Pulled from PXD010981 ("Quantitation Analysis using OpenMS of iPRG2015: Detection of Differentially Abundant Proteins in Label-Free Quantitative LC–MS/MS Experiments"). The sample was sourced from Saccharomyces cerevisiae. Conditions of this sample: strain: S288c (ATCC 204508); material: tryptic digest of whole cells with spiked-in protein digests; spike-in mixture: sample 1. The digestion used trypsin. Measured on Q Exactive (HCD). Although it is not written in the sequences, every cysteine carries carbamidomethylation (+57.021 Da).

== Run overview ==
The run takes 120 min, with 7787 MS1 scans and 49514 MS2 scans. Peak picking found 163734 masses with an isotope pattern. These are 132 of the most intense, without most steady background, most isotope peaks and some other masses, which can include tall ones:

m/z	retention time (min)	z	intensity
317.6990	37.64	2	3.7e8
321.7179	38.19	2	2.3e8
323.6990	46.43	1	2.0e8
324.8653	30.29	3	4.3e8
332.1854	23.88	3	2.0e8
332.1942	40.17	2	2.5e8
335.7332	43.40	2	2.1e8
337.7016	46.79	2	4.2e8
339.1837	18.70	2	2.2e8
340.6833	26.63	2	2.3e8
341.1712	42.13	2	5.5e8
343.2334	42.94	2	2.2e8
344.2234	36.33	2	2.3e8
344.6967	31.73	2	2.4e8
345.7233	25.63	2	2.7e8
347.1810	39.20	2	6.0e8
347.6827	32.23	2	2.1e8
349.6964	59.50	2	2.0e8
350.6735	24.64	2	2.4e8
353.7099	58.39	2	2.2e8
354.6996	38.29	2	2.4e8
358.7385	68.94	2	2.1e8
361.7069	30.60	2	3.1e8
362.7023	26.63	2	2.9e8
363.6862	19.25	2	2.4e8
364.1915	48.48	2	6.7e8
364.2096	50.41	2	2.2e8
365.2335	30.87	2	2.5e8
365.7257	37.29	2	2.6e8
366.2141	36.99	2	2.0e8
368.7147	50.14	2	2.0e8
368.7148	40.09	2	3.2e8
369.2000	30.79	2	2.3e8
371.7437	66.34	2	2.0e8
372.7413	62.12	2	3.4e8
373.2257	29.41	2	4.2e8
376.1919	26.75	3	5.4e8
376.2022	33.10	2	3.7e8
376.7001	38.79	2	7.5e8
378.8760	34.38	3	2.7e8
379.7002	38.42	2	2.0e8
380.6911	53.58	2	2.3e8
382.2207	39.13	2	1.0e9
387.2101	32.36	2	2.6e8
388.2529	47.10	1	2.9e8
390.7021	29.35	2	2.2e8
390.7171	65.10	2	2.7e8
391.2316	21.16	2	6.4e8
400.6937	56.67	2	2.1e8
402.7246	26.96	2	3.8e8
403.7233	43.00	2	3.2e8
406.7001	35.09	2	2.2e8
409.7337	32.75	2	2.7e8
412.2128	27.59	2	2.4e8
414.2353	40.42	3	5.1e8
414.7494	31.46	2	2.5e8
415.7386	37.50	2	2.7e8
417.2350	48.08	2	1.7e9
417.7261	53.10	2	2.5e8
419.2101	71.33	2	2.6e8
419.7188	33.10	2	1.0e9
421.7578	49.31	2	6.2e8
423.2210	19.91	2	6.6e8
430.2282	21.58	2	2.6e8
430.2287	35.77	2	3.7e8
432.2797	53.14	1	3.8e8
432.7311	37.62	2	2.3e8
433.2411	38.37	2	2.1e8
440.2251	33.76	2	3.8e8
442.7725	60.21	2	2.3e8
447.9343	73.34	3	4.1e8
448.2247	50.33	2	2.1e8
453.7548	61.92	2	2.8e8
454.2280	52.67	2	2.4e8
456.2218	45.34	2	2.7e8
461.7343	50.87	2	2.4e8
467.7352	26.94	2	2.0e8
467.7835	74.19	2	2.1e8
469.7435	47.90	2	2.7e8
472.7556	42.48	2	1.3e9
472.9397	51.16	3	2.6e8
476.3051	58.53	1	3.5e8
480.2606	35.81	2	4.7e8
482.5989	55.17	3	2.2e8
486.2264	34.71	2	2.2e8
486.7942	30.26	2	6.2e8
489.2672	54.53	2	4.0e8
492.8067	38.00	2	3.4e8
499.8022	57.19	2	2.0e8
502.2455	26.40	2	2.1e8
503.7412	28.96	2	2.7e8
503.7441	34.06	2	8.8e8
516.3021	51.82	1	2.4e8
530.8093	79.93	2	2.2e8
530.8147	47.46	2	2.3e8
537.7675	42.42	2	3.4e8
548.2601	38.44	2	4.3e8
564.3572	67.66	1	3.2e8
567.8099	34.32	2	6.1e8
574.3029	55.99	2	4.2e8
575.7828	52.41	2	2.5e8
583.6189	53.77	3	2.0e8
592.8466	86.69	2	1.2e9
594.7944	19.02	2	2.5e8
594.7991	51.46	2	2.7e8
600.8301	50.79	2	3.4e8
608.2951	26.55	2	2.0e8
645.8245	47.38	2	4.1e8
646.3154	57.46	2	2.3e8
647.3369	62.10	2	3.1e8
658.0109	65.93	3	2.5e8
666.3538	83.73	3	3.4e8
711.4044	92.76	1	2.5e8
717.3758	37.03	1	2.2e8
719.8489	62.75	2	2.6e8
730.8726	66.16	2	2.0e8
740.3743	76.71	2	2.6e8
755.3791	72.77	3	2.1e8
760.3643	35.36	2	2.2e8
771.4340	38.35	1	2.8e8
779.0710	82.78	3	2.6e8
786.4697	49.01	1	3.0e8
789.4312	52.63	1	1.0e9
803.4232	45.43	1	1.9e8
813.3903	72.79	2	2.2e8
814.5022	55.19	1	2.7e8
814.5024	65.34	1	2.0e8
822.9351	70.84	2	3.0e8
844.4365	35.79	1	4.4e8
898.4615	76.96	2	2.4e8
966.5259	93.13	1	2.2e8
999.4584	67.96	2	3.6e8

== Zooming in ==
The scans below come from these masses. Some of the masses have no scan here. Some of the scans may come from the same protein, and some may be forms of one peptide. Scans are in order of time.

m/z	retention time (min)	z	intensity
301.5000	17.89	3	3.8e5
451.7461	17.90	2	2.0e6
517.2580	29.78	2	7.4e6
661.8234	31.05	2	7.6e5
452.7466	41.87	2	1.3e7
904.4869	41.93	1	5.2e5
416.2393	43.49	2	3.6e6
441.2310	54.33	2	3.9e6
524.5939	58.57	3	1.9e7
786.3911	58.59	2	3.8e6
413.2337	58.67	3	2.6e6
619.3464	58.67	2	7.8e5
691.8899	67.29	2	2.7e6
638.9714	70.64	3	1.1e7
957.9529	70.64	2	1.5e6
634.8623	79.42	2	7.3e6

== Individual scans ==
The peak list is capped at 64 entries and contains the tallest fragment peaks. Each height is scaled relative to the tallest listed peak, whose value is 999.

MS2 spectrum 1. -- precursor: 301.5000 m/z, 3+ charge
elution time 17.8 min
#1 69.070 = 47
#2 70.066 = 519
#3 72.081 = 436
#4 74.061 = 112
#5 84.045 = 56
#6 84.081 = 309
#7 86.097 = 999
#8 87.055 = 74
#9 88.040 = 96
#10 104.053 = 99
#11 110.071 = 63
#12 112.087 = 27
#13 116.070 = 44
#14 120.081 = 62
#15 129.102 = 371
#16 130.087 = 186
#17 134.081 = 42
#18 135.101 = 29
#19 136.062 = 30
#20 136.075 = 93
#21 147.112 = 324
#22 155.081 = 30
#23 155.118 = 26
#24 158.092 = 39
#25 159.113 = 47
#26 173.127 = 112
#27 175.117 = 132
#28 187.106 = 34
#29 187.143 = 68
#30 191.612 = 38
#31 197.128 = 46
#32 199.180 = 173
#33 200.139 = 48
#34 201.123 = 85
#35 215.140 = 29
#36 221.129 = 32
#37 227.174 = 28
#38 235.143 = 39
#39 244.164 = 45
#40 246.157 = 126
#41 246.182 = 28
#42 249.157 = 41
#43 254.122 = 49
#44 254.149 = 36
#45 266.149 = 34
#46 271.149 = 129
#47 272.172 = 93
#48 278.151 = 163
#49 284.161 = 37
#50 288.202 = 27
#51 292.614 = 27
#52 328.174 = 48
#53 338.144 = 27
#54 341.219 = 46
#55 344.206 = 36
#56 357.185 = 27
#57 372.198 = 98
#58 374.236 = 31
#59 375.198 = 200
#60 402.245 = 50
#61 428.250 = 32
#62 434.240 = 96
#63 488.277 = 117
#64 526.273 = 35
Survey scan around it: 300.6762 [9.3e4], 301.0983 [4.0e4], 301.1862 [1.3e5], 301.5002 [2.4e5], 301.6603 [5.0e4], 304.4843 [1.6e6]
Possible sequences:
1. NRTPGVMK - secure, 99%
Protein: Methionine aminopeptidase 1 (MAP1, Q01662)
Marked peaks:
#1 69.070 = 47 "unassigned"
#2 70.066 = 519 "Imm-P"
#3 72.081 = 436 "Imm-V"
#4 74.061 = 112 "y1++"
#5 84.045 = 56 "unassigned"
#6 84.081 = 309 "Imm-K-NH3"
#7 86.097 = 999 "unassigned"
#8 87.055 = 74 "a1"
#9 88.040 = 96 "unassigned"
#10 104.053 = 99 "Imm-M"
#11 110.071 = 63 "unassigned"
#12 112.087 = 27 "Imm-R-NH3"
#13 116.070 = 44 "unassigned"
#14 120.081 = 62 "unassigned"
#15 129.102 = 371 "y1-H2O"
#16 130.087 = 186 "y1-NH3"
#17 134.081 = 42 "unassigned"
#18 135.101 = 29 "unassigned"
#19 136.062 = 30 "unassigned"
#20 136.075 = 93 "unassigned"
#21 147.112 = 324 "y1"
#22 155.081 = 30 "unassigned"
#23 155.118 = 26 "unassigned"
#24 158.092 = 39 "unassigned"
#25 159.113 = 47 "unassigned"
#26 173.127 = 112 "unassigned"
#27 175.117 = 132 "unassigned"
#28 187.106 = 34 "unassigned"
#29 187.143 = 68 "unassigned"
#30 191.612 = 38 "unassigned"
#31 197.128 = 46 "unassigned"
#32 199.180 = 173 "unassigned"
#33 200.139 = 48 "unassigned"
#34 201.123 = 85 "unassigned"
#35 215.140 = 29 "unassigned"
#36 221.129 = 32 "unassigned"
#37 227.174 = 28 "unassigned"
#38 235.143 = 39 "unassigned"
#39 244.164 = 45 "unassigned"
#40 246.157 = 126 "unassigned"
#41 246.182 = 28 "unassigned"
#42 249.157 = 41 "unassigned"
#43 254.122 = 49 "b2-NH3"
#44 254.149 = 36 "int PGV"
#45 266.149 = 34 "y5++"
#46 271.149 = 129 "b2"
#47 272.172 = 93 "unassigned"
#48 278.151 = 163 "y2"
#49 284.161 = 37 "unassigned"
#50 288.202 = 27 "unassigned"
#51 292.614 = 27 "unassigned"
#52 328.174 = 48 "unassigned"
#53 338.144 = 27 "unassigned"
#54 341.219 = 46 "unassigned"
#55 344.206 = 36 "a3"
#56 357.185 = 27 "unassigned"
#57 372.198 = 98 "b3"
#58 374.236 = 31 "unassigned"
#59 375.198 = 200 "unassigned"
#60 402.245 = 50 "unassigned"
#61 428.250 = 32 "unassigned"
#62 434.240 = 96 "y4"
#63 488.277 = 117 "unassigned"
#64 526.273 = 35 "b5"

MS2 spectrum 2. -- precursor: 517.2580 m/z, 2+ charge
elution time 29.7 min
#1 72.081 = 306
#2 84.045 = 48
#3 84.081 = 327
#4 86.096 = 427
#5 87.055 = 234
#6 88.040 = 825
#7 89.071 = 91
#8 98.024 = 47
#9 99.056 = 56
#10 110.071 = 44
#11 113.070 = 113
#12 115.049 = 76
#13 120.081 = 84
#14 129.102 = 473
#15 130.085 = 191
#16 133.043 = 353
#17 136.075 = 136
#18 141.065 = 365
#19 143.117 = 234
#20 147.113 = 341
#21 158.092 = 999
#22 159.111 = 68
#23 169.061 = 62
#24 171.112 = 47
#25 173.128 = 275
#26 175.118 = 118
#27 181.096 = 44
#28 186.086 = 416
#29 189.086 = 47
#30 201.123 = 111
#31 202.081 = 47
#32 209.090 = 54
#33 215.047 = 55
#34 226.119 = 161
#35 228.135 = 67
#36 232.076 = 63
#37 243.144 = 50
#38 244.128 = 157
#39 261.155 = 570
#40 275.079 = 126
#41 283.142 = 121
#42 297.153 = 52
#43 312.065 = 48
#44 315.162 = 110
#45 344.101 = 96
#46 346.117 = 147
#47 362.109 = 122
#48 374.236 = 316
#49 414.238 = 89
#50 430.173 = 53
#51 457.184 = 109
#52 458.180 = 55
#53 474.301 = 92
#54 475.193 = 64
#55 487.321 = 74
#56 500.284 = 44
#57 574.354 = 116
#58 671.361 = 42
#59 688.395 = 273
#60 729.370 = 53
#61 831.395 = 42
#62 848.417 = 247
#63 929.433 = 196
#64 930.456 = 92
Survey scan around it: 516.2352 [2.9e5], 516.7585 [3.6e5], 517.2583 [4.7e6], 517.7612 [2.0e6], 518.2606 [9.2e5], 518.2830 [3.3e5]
Possible sequences:
1. NACNSIINK - secure, 99%
Protein: DNA-directed RNA polymerase II subunit RPB11 (RPB11, P38902)
Marked peaks:
#1 72.081 = 306 "unassigned"
#2 84.045 = 48 "unassigned"
#3 84.081 = 327 "Imm-K-NH3"
#4 86.096 = 427 "Imm-L/I"
#5 87.055 = 234 "a1"
#6 88.040 = 825 "unassigned"
#7 89.071 = 91 "unassigned"
#8 98.024 = 47 "unassigned"
#9 99.056 = 56 "unassigned"
#10 110.071 = 44 "unassigned"
#11 113.070 = 113 "unassigned"
#12 115.049 = 76 "unassigned"
#13 120.081 = 84 "unassigned"
#14 129.102 = 473 "y1-H2O"
#15 130.085 = 191 "y1-NH3"
#16 133.043 = 353 "Imm-C(cam)"
#17 136.075 = 136 "unassigned"
#18 141.065 = 365 "unassigned"
#19 143.117 = 234 "unassigned"
#20 147.113 = 341 "y1"
#21 158.092 = 999 "a2"
#22 159.111 = 68 "unassigned"
#23 169.061 = 62 "b2-NH3"
#24 171.112 = 47 "unassigned"
#25 173.128 = 275 "int SI-CO"
#26 175.118 = 118 "unassigned"
#27 181.096 = 44 "unassigned"
#28 186.086 = 416 "b2"
#29 189.086 = 47 "unassigned"
#30 201.123 = 111 "int SI"
#31 202.081 = 47 "int NS"
#32 209.090 = 54 "unassigned"
#33 215.047 = 55 "unassigned"
#34 226.119 = 161 "unassigned"
#35 228.135 = 67 "int IN"
#36 232.076 = 63 "int AC"
#37 243.144 = 50 "y2-H2O"
#38 244.128 = 157 "y2-NH3"
#39 261.155 = 570 "y2"
#40 275.079 = 126 "int CN"
#41 283.142 = 121 "unassigned"
#42 297.153 = 52 "int NSI-H2O"
#43 312.065 = 48 "unassigned"
#44 315.162 = 110 "int NSI"
#45 344.101 = 96 "int CNS-H2O"
#46 346.117 = 147 "b3"
#47 362.109 = 122 "int CNS"
#48 374.236 = 316 "y3"
#49 414.238 = 89 "unassigned"
#50 430.173 = 53 "unassigned"
#51 457.184 = 109 "unassigned"
#52 458.180 = 55 "unassigned"
#53 474.301 = 92 "unassigned"
#54 475.193 = 64 "int CNSI"
#55 487.321 = 74 "y4"
#56 500.284 = 44 "unassigned"
#57 574.354 = 116 "y5"
#58 671.361 = 42 "y6-NH3"
#59 688.395 = 273 "y6"
#60 729.370 = 53 "unassigned"
#61 831.395 = 42 "y7-NH3"
#62 848.417 = 247 "y7"
#63 929.433 = 196 "unassigned"
#64 930.456 = 92 "unassigned"

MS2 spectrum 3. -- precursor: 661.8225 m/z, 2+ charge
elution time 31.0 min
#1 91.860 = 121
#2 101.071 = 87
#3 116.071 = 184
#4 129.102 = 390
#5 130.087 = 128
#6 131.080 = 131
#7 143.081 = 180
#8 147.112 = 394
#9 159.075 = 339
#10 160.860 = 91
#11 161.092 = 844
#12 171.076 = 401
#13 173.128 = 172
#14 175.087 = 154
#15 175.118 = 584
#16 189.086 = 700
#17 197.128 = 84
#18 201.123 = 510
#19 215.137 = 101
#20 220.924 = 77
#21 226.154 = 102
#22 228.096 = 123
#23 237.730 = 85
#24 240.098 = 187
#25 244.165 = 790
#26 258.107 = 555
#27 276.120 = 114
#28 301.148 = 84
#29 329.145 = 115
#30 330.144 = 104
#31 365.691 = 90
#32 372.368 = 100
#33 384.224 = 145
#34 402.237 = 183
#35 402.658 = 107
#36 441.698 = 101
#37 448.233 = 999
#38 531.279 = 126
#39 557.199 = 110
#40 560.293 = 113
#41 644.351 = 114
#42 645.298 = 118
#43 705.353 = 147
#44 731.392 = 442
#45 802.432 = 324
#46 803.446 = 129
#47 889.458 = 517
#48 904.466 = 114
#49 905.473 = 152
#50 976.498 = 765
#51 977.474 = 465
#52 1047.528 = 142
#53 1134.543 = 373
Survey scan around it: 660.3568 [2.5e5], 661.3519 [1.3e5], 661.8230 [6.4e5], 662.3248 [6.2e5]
Possible sequences:
1. TSSASSASLEGTPK - secure, 99%
Protein: Phosphatidylinositol 4-kinase PIK1 (PIK1, P39104)
Marked peaks:
#1 91.860 = 121 "unassigned"
#2 101.071 = 87 "unassigned"
#3 116.071 = 184 "unassigned"
#4 129.102 = 390 "y1-H2O"
#5 130.087 = 128 "y1-NH3"
#6 131.080 = 131 "int SA-CO"
#7 143.081 = 180 "unassigned"
#8 147.112 = 394 "y1"
#9 159.075 = 339 "int SA"
#10 160.860 = 91 "unassigned"
#11 161.092 = 844 "a2"
#12 171.076 = 401 "b2-H2O"
#13 173.128 = 172 "int SL-CO"
#14 175.087 = 154 "unassigned"
#15 175.118 = 584 "unassigned"
#16 189.086 = 700 "b2"
#17 197.128 = 84 "unassigned"
#18 201.123 = 510 "int SL"
#19 215.137 = 101 "unassigned"
#20 220.924 = 77 "unassigned"
#21 226.154 = 102 "y2-H2O"
#22 228.096 = 123 "unassigned"
#23 237.730 = 85 "unassigned"
#24 240.098 = 187 "unassigned"
#25 244.165 = 790 "y2"
#26 258.107 = 555 "b3-H2O"
#27 276.120 = 114 "b3"
#28 301.148 = 84 "unassigned"
#29 329.145 = 115 "b4-H2O"
#30 330.144 = 104 "unassigned"
#31 365.691 = 90 "unassigned"
#32 372.368 = 100 "unassigned"
#33 384.224 = 145 "y4-H2O"
#34 402.237 = 183 "y4"
#35 402.658 = 107 "unassigned"
#36 441.698 = 101 "unassigned"
#37 448.233 = 999 "unassigned"
#38 531.279 = 126 "y5"
#39 557.199 = 110 "unassigned"
#40 560.293 = 113 "unassigned"
#41 644.351 = 114 "y6"
#42 645.298 = 118 "unassigned"
#43 705.353 = 147 "unassigned"
#44 731.392 = 442 "y7"
#45 802.432 = 324 "y8"
#46 803.446 = 129 "unassigned"
#47 889.458 = 517 "y9"
#48 904.466 = 114 "unassigned"
#49 905.473 = 152 "unassigned"
#50 976.498 = 765 "y10"
#51 977.474 = 465 "unassigned"
#52 1047.528 = 142 "y11"
#53 1134.543 = 373 "y12"

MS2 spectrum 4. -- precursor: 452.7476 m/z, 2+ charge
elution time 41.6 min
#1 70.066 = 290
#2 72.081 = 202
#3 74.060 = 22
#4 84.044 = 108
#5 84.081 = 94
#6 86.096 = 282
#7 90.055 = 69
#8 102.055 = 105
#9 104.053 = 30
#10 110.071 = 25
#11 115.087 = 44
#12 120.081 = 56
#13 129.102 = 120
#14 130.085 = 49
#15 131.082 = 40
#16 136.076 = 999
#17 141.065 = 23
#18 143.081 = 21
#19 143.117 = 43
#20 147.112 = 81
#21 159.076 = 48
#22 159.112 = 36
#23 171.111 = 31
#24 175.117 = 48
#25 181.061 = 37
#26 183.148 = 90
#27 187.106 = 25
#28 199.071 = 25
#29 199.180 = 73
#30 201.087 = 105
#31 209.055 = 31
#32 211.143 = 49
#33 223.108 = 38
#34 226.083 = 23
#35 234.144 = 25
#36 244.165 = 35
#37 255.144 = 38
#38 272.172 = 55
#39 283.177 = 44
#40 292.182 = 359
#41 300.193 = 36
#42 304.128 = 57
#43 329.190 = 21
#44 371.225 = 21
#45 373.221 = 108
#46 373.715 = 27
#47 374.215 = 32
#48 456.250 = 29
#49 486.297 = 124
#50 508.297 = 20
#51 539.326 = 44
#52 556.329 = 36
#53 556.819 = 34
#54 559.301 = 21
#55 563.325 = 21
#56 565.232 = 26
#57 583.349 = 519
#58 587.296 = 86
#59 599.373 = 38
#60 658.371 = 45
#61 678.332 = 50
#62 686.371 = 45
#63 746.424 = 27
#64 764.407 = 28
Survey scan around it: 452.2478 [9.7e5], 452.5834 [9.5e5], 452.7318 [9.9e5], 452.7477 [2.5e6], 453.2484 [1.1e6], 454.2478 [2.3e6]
Possible sequences:
1. ASYPLTPR - secure, 99%
Protein: Methionine aminopeptidase 1 (MAP1, Q01662)
Marked peaks:
#1 70.066 = 290 "Imm-P"
#2 72.081 = 202 "unassigned"
#3 74.060 = 22 "Imm-T"
#4 84.044 = 108 "unassigned"
#5 84.081 = 94 "unassigned"
#6 86.096 = 282 "Imm-L/I"
#7 90.055 = 69 "unassigned"
#8 102.055 = 105 "unassigned"
#9 104.053 = 30 "unassigned"
#10 110.071 = 25 "unassigned"
#11 115.087 = 44 "unassigned"
#12 120.081 = 56 "unassigned"
#13 129.102 = 120 "unassigned"
#14 130.085 = 49 "unassigned"
#15 131.082 = 40 "a2"
#16 136.076 = 999 "Imm-Y"
#17 141.065 = 23 "b2-H2O"
#18 143.081 = 21 "unassigned"
#19 143.117 = 43 "unassigned"
#20 147.112 = 81 "unassigned"
#21 159.076 = 48 "b2"
#22 159.112 = 36 "unassigned"
#23 171.111 = 31 "unassigned"
#24 175.117 = 48 "y1"
#25 181.061 = 37 "unassigned"
#26 183.148 = 90 "int PL-CO"
#27 187.106 = 25 "unassigned"
#28 199.071 = 25 "unassigned"
#29 199.180 = 73 "unassigned"
#30 201.087 = 105 "unassigned"
#31 209.055 = 31 "unassigned"
#32 211.143 = 49 "int PL"
#33 223.108 = 38 "unassigned"
#34 226.083 = 23 "unassigned"
#35 234.144 = 25 "unassigned"
#36 244.165 = 35 "unassigned"
#37 255.144 = 38 "y2-NH3"
#38 272.172 = 55 "y2"
#39 283.177 = 44 "y5-H2O++"
#40 292.182 = 359 "y5++"
#41 300.193 = 36 "unassigned"
#42 304.128 = 57 "b3-H2O"
#43 329.190 = 21 "unassigned"
#44 371.225 = 21 "unassigned"
#45 373.221 = 108 "y3"
#46 373.715 = 27 "y6++"
#47 374.215 = 32 "unassigned"
#48 456.250 = 29 "unassigned"
#49 486.297 = 124 "y4"
#50 508.297 = 20 "unassigned"
#51 539.326 = 44 "unassigned"
#52 556.329 = 36 "unassigned"
#53 556.819 = 34 "unassigned"
#54 559.301 = 21 "unassigned"
#55 563.325 = 21 "unassigned"
#56 565.232 = 26 "unassigned"
#57 583.349 = 519 "y5"
#58 587.296 = 86 "unassigned"
#59 599.373 = 38 "unassigned"
#60 658.371 = 45 "unassigned"
#61 678.332 = 50 "unassigned"
#62 686.371 = 45 "unassigned"
#63 746.424 = 27 "y6"
#64 764.407 = 28 "unassigned"

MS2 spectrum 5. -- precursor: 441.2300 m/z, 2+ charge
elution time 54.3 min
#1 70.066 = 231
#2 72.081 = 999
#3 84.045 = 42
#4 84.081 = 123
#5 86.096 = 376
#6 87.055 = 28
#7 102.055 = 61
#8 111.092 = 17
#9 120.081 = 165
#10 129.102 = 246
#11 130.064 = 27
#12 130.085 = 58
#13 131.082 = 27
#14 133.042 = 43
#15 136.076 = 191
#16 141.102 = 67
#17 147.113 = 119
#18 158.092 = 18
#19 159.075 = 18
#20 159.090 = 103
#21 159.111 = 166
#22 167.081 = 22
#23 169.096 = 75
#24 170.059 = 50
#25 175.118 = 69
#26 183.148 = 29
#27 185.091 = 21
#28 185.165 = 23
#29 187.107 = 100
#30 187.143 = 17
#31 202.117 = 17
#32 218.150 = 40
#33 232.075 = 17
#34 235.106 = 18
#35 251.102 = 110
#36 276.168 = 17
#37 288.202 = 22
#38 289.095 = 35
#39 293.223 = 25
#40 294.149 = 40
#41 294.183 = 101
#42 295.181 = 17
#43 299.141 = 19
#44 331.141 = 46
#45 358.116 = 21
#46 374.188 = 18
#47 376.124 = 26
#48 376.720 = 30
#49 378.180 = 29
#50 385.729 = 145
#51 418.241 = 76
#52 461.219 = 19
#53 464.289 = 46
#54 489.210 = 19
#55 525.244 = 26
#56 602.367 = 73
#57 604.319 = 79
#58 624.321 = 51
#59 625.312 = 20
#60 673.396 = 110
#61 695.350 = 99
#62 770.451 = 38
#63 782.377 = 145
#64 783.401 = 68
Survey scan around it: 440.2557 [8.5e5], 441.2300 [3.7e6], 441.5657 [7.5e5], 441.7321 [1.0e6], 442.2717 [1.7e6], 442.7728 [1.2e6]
Possible sequences:
1. VSACGLFK - secure, 99%
Protein: Protein phosphatase PP2A regulatory subunit A (TPD3, P31383)
Marked peaks:
#1 70.066 = 231 "unassigned"
#2 72.081 = 999 "Imm-V"
#3 84.045 = 42 "unassigned"
#4 84.081 = 123 "Imm-K-NH3"
#5 86.096 = 376 "Imm-L/I"
#6 87.055 = 28 "unassigned"
#7 102.055 = 61 "unassigned"
#8 111.092 = 17 "unassigned"
#9 120.081 = 165 "Imm-F"
#10 129.102 = 246 "y1-H2O"
#11 130.064 = 27 "unassigned"
#12 130.085 = 58 "y1-NH3"
#13 131.082 = 27 "int SA-CO"
#14 133.042 = 43 "Imm-C(cam)"
#15 136.076 = 191 "unassigned"
#16 141.102 = 67 "unassigned"
#17 147.113 = 119 "y1"
#18 158.092 = 18 "unassigned"
#19 159.075 = 18 "int SA"
#20 159.090 = 103 "unassigned"
#21 159.111 = 166 "a2"
#22 167.081 = 22 "unassigned"
#23 169.096 = 75 "b2-H2O"
#24 170.059 = 50 "unassigned"
#25 175.118 = 69 "unassigned"
#26 183.148 = 29 "unassigned"
#27 185.091 = 21 "unassigned"
#28 185.165 = 23 "unassigned"
#29 187.107 = 100 "b2"
#30 187.143 = 17 "unassigned"
#31 202.117 = 17 "unassigned"
#32 218.150 = 40 "unassigned"
#33 232.075 = 17 "int AC"
#34 235.106 = 18 "unassigned"
#35 251.102 = 110 "unassigned"
#36 276.168 = 17 "y2-H2O"
#37 288.202 = 22 "unassigned"
#38 289.095 = 35 "int ACG"
#39 293.223 = 25 "unassigned"
#40 294.149 = 40 "unassigned"
#41 294.183 = 101 "y2"
#42 295.181 = 17 "unassigned"
#43 299.141 = 19 "unassigned"
#44 331.141 = 46 "int CGL"
#45 358.116 = 21 "unassigned"
#46 374.188 = 18 "unassigned"
#47 376.124 = 26 "unassigned"
#48 376.720 = 30 "unassigned"
#49 378.180 = 29 "unassigned"
#50 385.729 = 145 "unassigned"
#51 418.241 = 76 "unassigned"
#52 461.219 = 19 "unassigned"
#53 464.289 = 46 "y4"
#54 489.210 = 19 "unassigned"
#55 525.244 = 26 "unassigned"
#56 602.367 = 73 "unassigned"
#57 604.319 = 79 "unassigned"
#58 624.321 = 51 "y5"
#59 625.312 = 20 "unassigned"
#60 673.396 = 110 "unassigned"
#61 695.350 = 99 "y6"
#62 770.451 = 38 "unassigned"
#63 782.377 = 145 "y7"
#64 783.401 = 68 "unassigned"

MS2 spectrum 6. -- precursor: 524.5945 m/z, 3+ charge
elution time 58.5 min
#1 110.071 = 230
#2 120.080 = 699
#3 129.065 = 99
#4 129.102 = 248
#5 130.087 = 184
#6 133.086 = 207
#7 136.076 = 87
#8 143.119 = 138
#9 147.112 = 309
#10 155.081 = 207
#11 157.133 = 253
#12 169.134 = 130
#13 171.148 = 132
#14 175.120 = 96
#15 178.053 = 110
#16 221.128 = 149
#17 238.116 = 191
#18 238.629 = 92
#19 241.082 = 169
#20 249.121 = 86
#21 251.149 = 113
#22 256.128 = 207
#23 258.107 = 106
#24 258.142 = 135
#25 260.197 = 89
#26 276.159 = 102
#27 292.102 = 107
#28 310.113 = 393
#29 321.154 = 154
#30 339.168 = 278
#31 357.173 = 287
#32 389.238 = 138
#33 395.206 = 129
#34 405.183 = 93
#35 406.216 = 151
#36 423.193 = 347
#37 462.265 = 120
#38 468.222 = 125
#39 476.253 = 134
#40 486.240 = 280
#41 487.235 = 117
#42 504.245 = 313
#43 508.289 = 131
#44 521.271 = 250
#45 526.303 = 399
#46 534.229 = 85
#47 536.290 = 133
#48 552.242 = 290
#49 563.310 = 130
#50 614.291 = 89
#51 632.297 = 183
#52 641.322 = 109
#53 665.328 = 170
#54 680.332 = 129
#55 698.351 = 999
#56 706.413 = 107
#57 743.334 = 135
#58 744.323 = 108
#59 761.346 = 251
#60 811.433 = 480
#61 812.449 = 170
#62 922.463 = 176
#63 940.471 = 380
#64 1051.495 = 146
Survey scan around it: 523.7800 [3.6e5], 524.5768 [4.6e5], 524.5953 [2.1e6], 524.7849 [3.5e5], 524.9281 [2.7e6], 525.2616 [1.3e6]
Possible sequences:
1. PGTTFQELGDHIEK - secure, 99%
Protein: Methionine aminopeptidase 1 (MAP1, Q01662)
Marked peaks:
#1 110.071 = 230 "Imm-H"
#2 120.080 = 699 "Imm-F"
#3 129.065 = 99 "unassigned"
#4 129.102 = 248 "y1-H2O"
#5 130.087 = 184 "y1-NH3"
#6 133.086 = 207 "unassigned"
#7 136.076 = 87 "unassigned"
#8 143.119 = 138 "unassigned"
#9 147.112 = 309 "y1"
#10 155.081 = 207 "b2"
#11 157.133 = 253 "unassigned"
#12 169.134 = 130 "unassigned"
#13 171.148 = 132 "unassigned"
#14 175.120 = 96 "unassigned"
#15 178.053 = 110 "unassigned"
#16 221.128 = 149 "int TF-CO"
#17 238.116 = 191 "b3-H2O"
#18 238.629 = 92 "unassigned"
#19 241.082 = 169 "unassigned"
#20 249.121 = 86 "int TF"
#21 251.149 = 113 "int HI"
#22 256.128 = 207 "b3"
#23 258.107 = 106 "int QE"
#24 258.142 = 135 "y2-H2O"
#25 260.197 = 89 "unassigned"
#26 276.159 = 102 "y2"
#27 292.102 = 107 "unassigned"
#28 310.113 = 393 "int GDH"
#29 321.154 = 154 "unassigned"
#30 339.168 = 278 "b4-H2O"
#31 357.173 = 287 "b4"
#32 389.238 = 138 "y3"
#33 395.206 = 129 "unassigned"
#34 405.183 = 93 "unassigned"
#35 406.216 = 151 "y7++"
#36 423.193 = 347 "unassigned"
#37 462.265 = 120 "unassigned"
#38 468.222 = 125 "unassigned"
#39 476.253 = 134 "unassigned"
#40 486.240 = 280 "b5-H2O"
#41 487.235 = 117 "unassigned"
#42 504.245 = 313 "b5"
#43 508.289 = 131 "y4-H2O"
#44 521.271 = 250 "unassigned"
#45 526.303 = 399 "y4"
#46 534.229 = 85 "unassigned"
#47 536.290 = 133 "unassigned"
#48 552.242 = 290 "unassigned"
#49 563.310 = 130 "unassigned"
#50 614.291 = 89 "b6-H2O"
#51 632.297 = 183 "b6"
#52 641.322 = 109 "y5"
#53 665.328 = 170 "unassigned"
#54 680.332 = 129 "y6-H2O"
#55 698.351 = 999 "y6"
#56 706.413 = 107 "unassigned"
#57 743.334 = 135 "b7-H2O"
#58 744.323 = 108 "b7-NH3"
#59 761.346 = 251 "b7"
#60 811.433 = 480 "y7"
#61 812.449 = 170 "unassigned"
#62 922.463 = 176 "y8-H2O"
#63 940.471 = 380 "y8"
#64 1051.495 = 146 "y9-NH3"

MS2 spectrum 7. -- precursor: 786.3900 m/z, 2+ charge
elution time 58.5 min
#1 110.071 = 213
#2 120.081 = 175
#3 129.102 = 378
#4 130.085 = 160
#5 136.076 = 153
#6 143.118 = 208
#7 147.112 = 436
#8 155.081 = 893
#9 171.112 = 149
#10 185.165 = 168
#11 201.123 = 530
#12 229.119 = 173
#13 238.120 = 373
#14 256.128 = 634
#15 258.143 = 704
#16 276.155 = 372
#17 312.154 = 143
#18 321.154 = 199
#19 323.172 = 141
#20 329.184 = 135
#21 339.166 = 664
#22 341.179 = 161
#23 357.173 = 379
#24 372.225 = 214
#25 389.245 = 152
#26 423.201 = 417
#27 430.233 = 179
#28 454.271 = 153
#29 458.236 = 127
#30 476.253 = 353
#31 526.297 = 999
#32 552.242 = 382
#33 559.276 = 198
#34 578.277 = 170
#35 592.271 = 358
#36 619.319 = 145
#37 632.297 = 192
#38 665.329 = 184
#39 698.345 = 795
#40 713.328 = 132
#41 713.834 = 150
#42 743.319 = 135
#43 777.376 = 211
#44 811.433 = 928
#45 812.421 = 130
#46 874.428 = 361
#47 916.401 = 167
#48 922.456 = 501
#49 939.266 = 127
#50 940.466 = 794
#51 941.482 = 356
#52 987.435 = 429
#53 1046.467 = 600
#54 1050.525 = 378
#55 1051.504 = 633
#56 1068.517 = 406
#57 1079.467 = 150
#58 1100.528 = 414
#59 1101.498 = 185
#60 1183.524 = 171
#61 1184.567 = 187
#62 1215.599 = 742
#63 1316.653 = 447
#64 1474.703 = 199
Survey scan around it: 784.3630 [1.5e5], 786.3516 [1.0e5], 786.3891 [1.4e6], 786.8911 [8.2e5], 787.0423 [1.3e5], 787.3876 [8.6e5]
The same neutral mass as scan 6, at another charge and at about the same time. Recurring here: that scan's b6, y1, y2, y3, y4, y6, y7 and y8.
Possible sequences:
1. PGTTFQELGDHIEK - secure, 99%
Protein: Methionine aminopeptidase 1 (MAP1, Q01662)
Marked peaks:
#1 110.071 = 213 "Imm-H"
#2 120.081 = 175 "Imm-F"
#3 129.102 = 378 "y1-H2O"
#4 130.085 = 160 "y1-NH3"
#5 136.076 = 153 "unassigned"
#6 143.118 = 208 "int LG-CO"
#7 147.112 = 436 "y1"
#8 155.081 = 893 "b2"
#9 171.112 = 149 "int LG"
#10 185.165 = 168 "unassigned"
#11 201.123 = 530 "unassigned"
#12 229.119 = 173 "unassigned"
#13 238.120 = 373 "b3-H2O"
#14 256.128 = 634 "b3"
#15 258.143 = 704 "y2-H2O"
#16 276.155 = 372 "y2"
#17 312.154 = 143 "unassigned"
#18 321.154 = 199 "unassigned"
#19 323.172 = 141 "unassigned"
#20 329.184 = 135 "unassigned"
#21 339.166 = 664 "b4-H2O"
#22 341.179 = 161 "unassigned"
#23 357.173 = 379 "b4"
#24 372.225 = 214 "unassigned"
#25 389.245 = 152 "y3"
#26 423.201 = 417 "unassigned"
#27 430.233 = 179 "unassigned"
#28 454.271 = 153 "unassigned"
#29 458.236 = 127 "unassigned"
#30 476.253 = 353 "unassigned"
#31 526.297 = 999 "y4"
#32 552.242 = 382 "unassigned"
#33 559.276 = 198 "unassigned"
#34 578.277 = 170 "unassigned"
#35 592.271 = 358 "b11++"
#36 619.319 = 145 "unassigned"
#37 632.297 = 192 "b6"
#38 665.329 = 184 "unassigned"
#39 698.345 = 795 "y6"
#40 713.328 = 132 "b13++"
#41 713.834 = 150 "b13++ isotope"
#42 743.319 = 135 "unassigned"
#43 777.376 = 211 "parent-H2O++"
#44 811.433 = 928 "y7"
#45 812.421 = 130 "unassigned"
#46 874.428 = 361 "b8"
#47 916.401 = 167 "unassigned"
#48 922.456 = 501 "y8-H2O"
#49 939.266 = 127 "unassigned"
#50 940.466 = 794 "y8"
#51 941.482 = 356 "unassigned"
#52 987.435 = 429 "unassigned"
#53 1046.467 = 600 "b10"
#54 1050.525 = 378 "y9-H2O"
#55 1051.504 = 633 "y9-NH3"
#56 1068.517 = 406 "y9"
#57 1079.467 = 150 "unassigned"
#58 1100.528 = 414 "unassigned"
#59 1101.498 = 185 "unassigned"
#60 1183.524 = 171 "b11"
#61 1184.567 = 187 "unassigned"
#62 1215.599 = 742 "y10"
#63 1316.653 = 447 "y11"
#64 1474.703 = 199 "y13"

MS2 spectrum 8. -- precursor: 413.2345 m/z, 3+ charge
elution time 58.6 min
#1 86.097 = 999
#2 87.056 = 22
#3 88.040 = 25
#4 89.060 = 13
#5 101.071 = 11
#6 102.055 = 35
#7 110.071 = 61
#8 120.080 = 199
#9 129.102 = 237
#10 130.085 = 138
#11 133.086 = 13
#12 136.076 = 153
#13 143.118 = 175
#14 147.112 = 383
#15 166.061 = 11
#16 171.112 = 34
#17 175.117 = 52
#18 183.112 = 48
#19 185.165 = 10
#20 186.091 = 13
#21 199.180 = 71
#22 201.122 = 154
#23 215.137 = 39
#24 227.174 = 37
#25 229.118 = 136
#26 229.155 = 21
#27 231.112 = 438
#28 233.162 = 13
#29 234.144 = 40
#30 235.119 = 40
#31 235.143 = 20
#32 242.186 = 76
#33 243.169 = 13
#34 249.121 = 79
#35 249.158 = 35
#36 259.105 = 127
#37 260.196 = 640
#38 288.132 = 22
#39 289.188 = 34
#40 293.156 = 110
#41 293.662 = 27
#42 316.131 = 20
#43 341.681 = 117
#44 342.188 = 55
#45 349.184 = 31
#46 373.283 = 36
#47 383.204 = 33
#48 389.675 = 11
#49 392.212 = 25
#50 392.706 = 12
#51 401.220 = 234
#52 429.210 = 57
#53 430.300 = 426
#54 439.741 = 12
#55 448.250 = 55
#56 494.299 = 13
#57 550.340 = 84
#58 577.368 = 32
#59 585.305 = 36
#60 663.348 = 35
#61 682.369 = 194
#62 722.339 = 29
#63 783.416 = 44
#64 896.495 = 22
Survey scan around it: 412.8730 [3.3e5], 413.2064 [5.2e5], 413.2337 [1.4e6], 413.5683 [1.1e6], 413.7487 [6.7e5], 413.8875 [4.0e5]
Possible sequences:
1. IDLLTPHVSSR - secure, 99%
Protein: Large ribosomal subunit protein bL19m (IMG1, P25626)
Marked peaks:
#1 86.097 = 999 "Imm-L/I"
#2 87.056 = 22 "unassigned"
#3 88.040 = 25 "Imm-D"
#4 89.060 = 13 "unassigned"
#5 101.071 = 11 "unassigned"
#6 102.055 = 35 "unassigned"
#7 110.071 = 61 "Imm-H"
#8 120.080 = 199 "unassigned"
#9 129.102 = 237 "unassigned"
#10 130.085 = 138 "unassigned"
#11 133.086 = 13 "unassigned"
#12 136.076 = 153 "unassigned"
#13 143.118 = 175 "unassigned"
#14 147.112 = 383 "unassigned"
#15 166.061 = 11 "unassigned"
#16 171.112 = 34 "unassigned"
#17 175.117 = 52 "y1"
#18 183.112 = 48 "unassigned"
#19 185.165 = 10 "unassigned"
#20 186.091 = 13 "unassigned"
#21 199.180 = 71 "unassigned"
#22 201.122 = 154 "a2"
#23 215.137 = 39 "unassigned"
#24 227.174 = 37 "unassigned"
#25 229.118 = 136 "b2"
#26 229.155 = 21 "unassigned"
#27 231.112 = 438 "unassigned"
#28 233.162 = 13 "unassigned"
#29 234.144 = 40 "unassigned"
#30 235.119 = 40 "unassigned"
#31 235.143 = 20 "unassigned"
#32 242.186 = 76 "unassigned"
#33 243.169 = 13 "unassigned"
#34 249.121 = 79 "unassigned"
#35 249.158 = 35 "unassigned"
#36 259.105 = 127 "unassigned"
#37 260.196 = 640 "unassigned"
#38 288.132 = 22 "unassigned"
#39 289.188 = 34 "unassigned"
#40 293.156 = 110 "y5++"
#41 293.662 = 27 "unassigned"
#42 316.131 = 20 "unassigned"
#43 341.681 = 117 "y6++"
#44 342.188 = 55 "unassigned"
#45 349.184 = 31 "y3"
#46 373.283 = 36 "unassigned"
#47 383.204 = 33 "y7-H2O++"
#48 389.675 = 11 "unassigned"
#49 392.212 = 25 "y7++"
#50 392.706 = 12 "unassigned"
#51 401.220 = 234 "unassigned"
#52 429.210 = 57 "unassigned"
#53 430.300 = 426 "unassigned"
#54 439.741 = 12 "y8-H2O++"
#55 448.250 = 55 "y4"
#56 494.299 = 13 "unassigned"
#57 550.340 = 84 "unassigned"
#58 577.368 = 32 "unassigned"
#59 585.305 = 36 "y5"
#60 663.348 = 35 "unassigned"
#61 682.369 = 194 "y6"
#62 722.339 = 29 "unassigned"
#63 783.416 = 44 "y7"
#64 896.495 = 22 "y8"

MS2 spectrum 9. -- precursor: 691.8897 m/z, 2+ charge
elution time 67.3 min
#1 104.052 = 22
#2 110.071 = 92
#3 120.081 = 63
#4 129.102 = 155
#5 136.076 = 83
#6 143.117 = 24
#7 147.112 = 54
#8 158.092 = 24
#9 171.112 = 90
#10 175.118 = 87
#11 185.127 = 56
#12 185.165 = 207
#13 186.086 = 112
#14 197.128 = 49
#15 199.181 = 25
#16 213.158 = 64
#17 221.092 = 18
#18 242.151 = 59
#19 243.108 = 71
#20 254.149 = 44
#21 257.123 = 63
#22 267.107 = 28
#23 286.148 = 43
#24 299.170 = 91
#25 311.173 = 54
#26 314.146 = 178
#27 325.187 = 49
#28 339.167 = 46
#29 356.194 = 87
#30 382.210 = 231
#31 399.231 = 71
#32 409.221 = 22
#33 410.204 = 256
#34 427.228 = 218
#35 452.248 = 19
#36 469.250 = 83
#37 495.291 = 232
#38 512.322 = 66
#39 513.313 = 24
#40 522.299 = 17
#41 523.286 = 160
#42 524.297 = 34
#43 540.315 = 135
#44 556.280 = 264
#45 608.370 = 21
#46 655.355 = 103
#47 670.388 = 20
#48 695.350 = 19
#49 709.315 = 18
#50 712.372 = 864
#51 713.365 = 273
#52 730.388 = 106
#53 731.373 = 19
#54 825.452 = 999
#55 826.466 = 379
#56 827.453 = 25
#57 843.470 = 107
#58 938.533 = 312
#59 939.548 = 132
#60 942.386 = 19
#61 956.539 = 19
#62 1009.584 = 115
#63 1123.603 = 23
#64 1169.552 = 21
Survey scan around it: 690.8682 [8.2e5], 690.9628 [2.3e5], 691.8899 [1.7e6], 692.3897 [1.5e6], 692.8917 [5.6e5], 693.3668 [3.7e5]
Possible sequences: unassigned

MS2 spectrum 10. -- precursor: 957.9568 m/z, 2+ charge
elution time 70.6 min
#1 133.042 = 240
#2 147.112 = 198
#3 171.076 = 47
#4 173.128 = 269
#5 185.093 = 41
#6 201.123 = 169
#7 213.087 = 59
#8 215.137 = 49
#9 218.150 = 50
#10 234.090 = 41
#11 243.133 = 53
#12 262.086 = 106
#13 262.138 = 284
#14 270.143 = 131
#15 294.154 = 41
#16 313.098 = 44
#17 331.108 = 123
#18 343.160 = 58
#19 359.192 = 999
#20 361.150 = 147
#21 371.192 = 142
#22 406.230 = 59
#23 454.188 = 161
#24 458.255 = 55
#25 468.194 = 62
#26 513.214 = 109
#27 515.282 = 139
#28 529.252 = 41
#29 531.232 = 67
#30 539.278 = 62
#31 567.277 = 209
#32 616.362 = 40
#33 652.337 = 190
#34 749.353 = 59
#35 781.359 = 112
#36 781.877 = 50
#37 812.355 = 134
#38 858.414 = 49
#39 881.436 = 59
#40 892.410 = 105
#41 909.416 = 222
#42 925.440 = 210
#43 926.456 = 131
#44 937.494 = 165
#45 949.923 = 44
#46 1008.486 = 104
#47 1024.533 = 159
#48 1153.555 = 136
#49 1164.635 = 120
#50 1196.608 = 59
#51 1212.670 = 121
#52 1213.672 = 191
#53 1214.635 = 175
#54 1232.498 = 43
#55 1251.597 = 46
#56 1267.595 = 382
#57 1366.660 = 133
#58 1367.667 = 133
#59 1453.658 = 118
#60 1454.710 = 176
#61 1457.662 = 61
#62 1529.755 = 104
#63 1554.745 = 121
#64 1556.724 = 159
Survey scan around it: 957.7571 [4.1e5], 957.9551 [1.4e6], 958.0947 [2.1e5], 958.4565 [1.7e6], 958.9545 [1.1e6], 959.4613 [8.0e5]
Possible sequences:
1. SLCTSVNEVICHGVPDK - secure, 99%
Protein: Methionine aminopeptidase 1 (MAP1, Q01662)
Marked peaks:
#1 133.042 = 240 "Imm-C(cam)"
#2 147.112 = 198 "y1"
#3 171.076 = 47 "unassigned"
#4 173.128 = 269 "a2"
#5 185.093 = 41 "unassigned"
#6 201.123 = 169 "b2"
#7 213.087 = 59 "int PD"
#8 215.137 = 49 "unassigned"
#9 218.150 = 50 "unassigned"
#10 234.090 = 41 "int CT-CO"
#11 243.133 = 53 "unassigned"
#12 262.086 = 106 "int CT"
#13 262.138 = 284 "y2"
#14 270.143 = 131 "unassigned"
#15 294.154 = 41 "int HGV"
#16 313.098 = 44 "unassigned"
#17 331.108 = 123 "unassigned"
#18 343.160 = 58 "int VNE"
#19 359.192 = 999 "y3"
#20 361.150 = 147 "b3"
#21 371.192 = 142 "unassigned"
#22 406.230 = 59 "unassigned"
#23 454.188 = 161 "unassigned"
#24 458.255 = 55 "y4"
#25 468.194 = 62 "unassigned"
#26 513.214 = 109 "unassigned"
#27 515.282 = 139 "y5"
#28 529.252 = 41 "unassigned"
#29 531.232 = 67 "b5-H2O"
#30 539.278 = 62 "unassigned"
#31 567.277 = 209 "unassigned"
#32 616.362 = 40 "unassigned"
#33 652.337 = 190 "y6"
#34 749.353 = 59 "unassigned"
#35 781.359 = 112 "unassigned"
#36 781.877 = 50 "unassigned"
#37 812.355 = 134 "y7"
#38 858.414 = 49 "unassigned"
#39 881.436 = 59 "unassigned"
#40 892.410 = 105 "unassigned"
#41 909.416 = 222 "unassigned"
#42 925.440 = 210 "y8"
#43 926.456 = 131 "unassigned"
#44 937.494 = 165 "unassigned"
#45 949.923 = 44 "unassigned"
#46 1008.486 = 104 "unassigned"
#47 1024.533 = 159 "y9"
#48 1153.555 = 136 "y10"
#49 1164.635 = 120 "unassigned"
#50 1196.608 = 59 "unassigned"
#51 1212.670 = 121 "unassigned"
#52 1213.672 = 191 "unassigned"
#53 1214.635 = 175 "unassigned"
#54 1232.498 = 43 "unassigned"
#55 1251.597 = 46 "unassigned"
#56 1267.595 = 382 "y11"
#57 1366.660 = 133 "y12"
#58 1367.667 = 133 "y12 isotope"
#59 1453.658 = 118 "unassigned"
#60 1454.710 = 176 "unassigned"
#61 1457.662 = 61 "b13"
#62 1529.755 = 104 "unassigned"
#63 1554.745 = 121 "y14"
#64 1556.724 = 159 "b14"

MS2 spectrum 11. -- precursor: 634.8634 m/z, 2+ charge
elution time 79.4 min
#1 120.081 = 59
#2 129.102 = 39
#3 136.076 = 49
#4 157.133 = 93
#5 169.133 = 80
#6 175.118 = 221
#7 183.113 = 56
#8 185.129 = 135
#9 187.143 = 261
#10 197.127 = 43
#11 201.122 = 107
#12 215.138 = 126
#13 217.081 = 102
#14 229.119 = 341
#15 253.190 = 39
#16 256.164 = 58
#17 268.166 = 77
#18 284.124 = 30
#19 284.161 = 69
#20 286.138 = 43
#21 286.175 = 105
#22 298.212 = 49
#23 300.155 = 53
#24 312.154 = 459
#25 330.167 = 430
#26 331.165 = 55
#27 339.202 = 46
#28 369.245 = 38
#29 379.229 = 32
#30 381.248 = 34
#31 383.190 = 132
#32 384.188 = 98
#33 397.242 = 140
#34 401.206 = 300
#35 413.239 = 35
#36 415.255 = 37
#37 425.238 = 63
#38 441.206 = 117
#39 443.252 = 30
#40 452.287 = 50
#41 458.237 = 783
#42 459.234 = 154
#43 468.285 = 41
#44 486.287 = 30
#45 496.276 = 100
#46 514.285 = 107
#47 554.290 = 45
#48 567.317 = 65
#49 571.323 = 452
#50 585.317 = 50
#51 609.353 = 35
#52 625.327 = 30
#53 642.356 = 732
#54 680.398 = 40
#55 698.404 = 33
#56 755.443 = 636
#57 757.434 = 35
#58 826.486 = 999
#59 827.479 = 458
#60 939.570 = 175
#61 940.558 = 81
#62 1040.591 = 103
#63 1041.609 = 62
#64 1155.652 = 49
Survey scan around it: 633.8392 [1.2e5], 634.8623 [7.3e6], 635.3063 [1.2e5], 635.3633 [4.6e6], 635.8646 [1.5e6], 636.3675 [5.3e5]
Possible sequences:
1. LDTIALALGPER - secure, 99%
Protein: Protein phosphatase PP2A regulatory subunit A (TPD3, P31383)
Marked peaks:
#1 120.081 = 59 "unassigned"
#2 129.102 = 39 "unassigned"
#3 136.076 = 49 "unassigned"
#4 157.133 = 93 "int IA-CO"
#5 169.133 = 80 "unassigned"
#6 175.118 = 221 "y1"
#7 183.113 = 56 "unassigned"
#8 185.129 = 135 "int IA"
#9 187.143 = 261 "int TI-CO"
#10 197.127 = 43 "int TI-H2O"
#11 201.122 = 107 "a2"
#12 215.138 = 126 "int TI"
#13 217.081 = 102 "int DT"
#14 229.119 = 341 "b2"
#15 253.190 = 39 "unassigned"
#16 256.164 = 58 "int ALA"
#17 268.166 = 77 "int LGP"
#18 284.124 = 30 "int GPE"
#19 284.161 = 69 "unassigned"
#20 286.138 = 43 "unassigned"
#21 286.175 = 105 "int TIA"
#22 298.212 = 49 "int IAL"
#23 300.155 = 53 "unassigned"
#24 312.154 = 459 "b3-H2O"
#25 330.167 = 430 "b3"
#26 331.165 = 55 "unassigned"
#27 339.202 = 46 "int ALGP"
#28 369.245 = 38 "unassigned"
#29 379.229 = 32 "unassigned"
#30 381.248 = 34 "unassigned"
#31 383.190 = 132 "unassigned"
#32 384.188 = 98 "y3-NH3"
#33 397.242 = 140 "unassigned"
#34 401.206 = 300 "int DTIA"
#35 413.239 = 35 "unassigned"
#36 415.255 = 37 "a4"
#37 425.238 = 63 "b4-H2O"
#38 441.206 = 117 "y4-NH3"
#39 443.252 = 30 "b4"
#40 452.287 = 50 "unassigned"
#41 458.237 = 783 "y4"
#42 459.234 = 154 "unassigned"
#43 468.285 = 41 "unassigned"
#44 486.287 = 30 "unassigned"
#45 496.276 = 100 "b5-H2O"
#46 514.285 = 107 "b5"
#47 554.290 = 45 "y5-NH3"
#48 567.317 = 65 "unassigned"
#49 571.323 = 452 "y5"
#50 585.317 = 50 "unassigned"
#51 609.353 = 35 "b6-H2O"
#52 625.327 = 30 "y6-NH3"
#53 642.356 = 732 "y6"
#54 680.398 = 40 "b7-H2O"
#55 698.404 = 33 "b7"
#56 755.443 = 636 "y7"
#57 757.434 = 35 "unassigned"
#58 826.486 = 999 "y8"
#59 827.479 = 458 "unassigned"
#60 939.570 = 175 "y9"
#61 940.558 = 81 "unassigned"
#62 1040.591 = 103 "y10"
#63 1041.609 = 62 "unassigned"
#64 1155.652 = 49 "y11"

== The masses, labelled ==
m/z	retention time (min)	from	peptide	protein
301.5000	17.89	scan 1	NRTPGVMK	MAP1
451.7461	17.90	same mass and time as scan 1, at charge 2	NRTPGVMK	MAP1
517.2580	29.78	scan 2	NACNSIINK	RPB11
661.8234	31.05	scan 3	TSSASSASLEGTPK	PIK1
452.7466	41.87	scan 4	ASYPLTPR	MAP1
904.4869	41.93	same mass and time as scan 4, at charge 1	ASYPLTPR	MAP1
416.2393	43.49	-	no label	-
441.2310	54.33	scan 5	VSACGLFK	TPD3
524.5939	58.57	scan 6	PGTTFQELGDHIEK	MAP1
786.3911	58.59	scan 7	PGTTFQELGDHIEK	MAP1
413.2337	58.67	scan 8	IDLLTPHVSSR	IMG1
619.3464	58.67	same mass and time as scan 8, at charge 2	IDLLTPHVSSR	IMG1
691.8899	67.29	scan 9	no label	-
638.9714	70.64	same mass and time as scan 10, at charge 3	SLCTSVNEVICHGVPDK	MAP1
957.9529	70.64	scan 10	SLCTSVNEVICHGVPDK	MAP1
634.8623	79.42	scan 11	LDTIALALGPER	TPD3

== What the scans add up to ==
- Scans 1, 4, 6, 7 and 10: 4 peptides of Methionine aminopeptidase 1 (MAP1, Q01662). These scans cover residues 90-97, 191-207, 265-278 and 312-319 of its 387 residues.
- Scans 5 and 11: 2 peptides of Protein phosphatase PP2A regulatory subunit A (TPD3, P31383). These scans cover residues 61-72 and 172-179 of its 635 residues.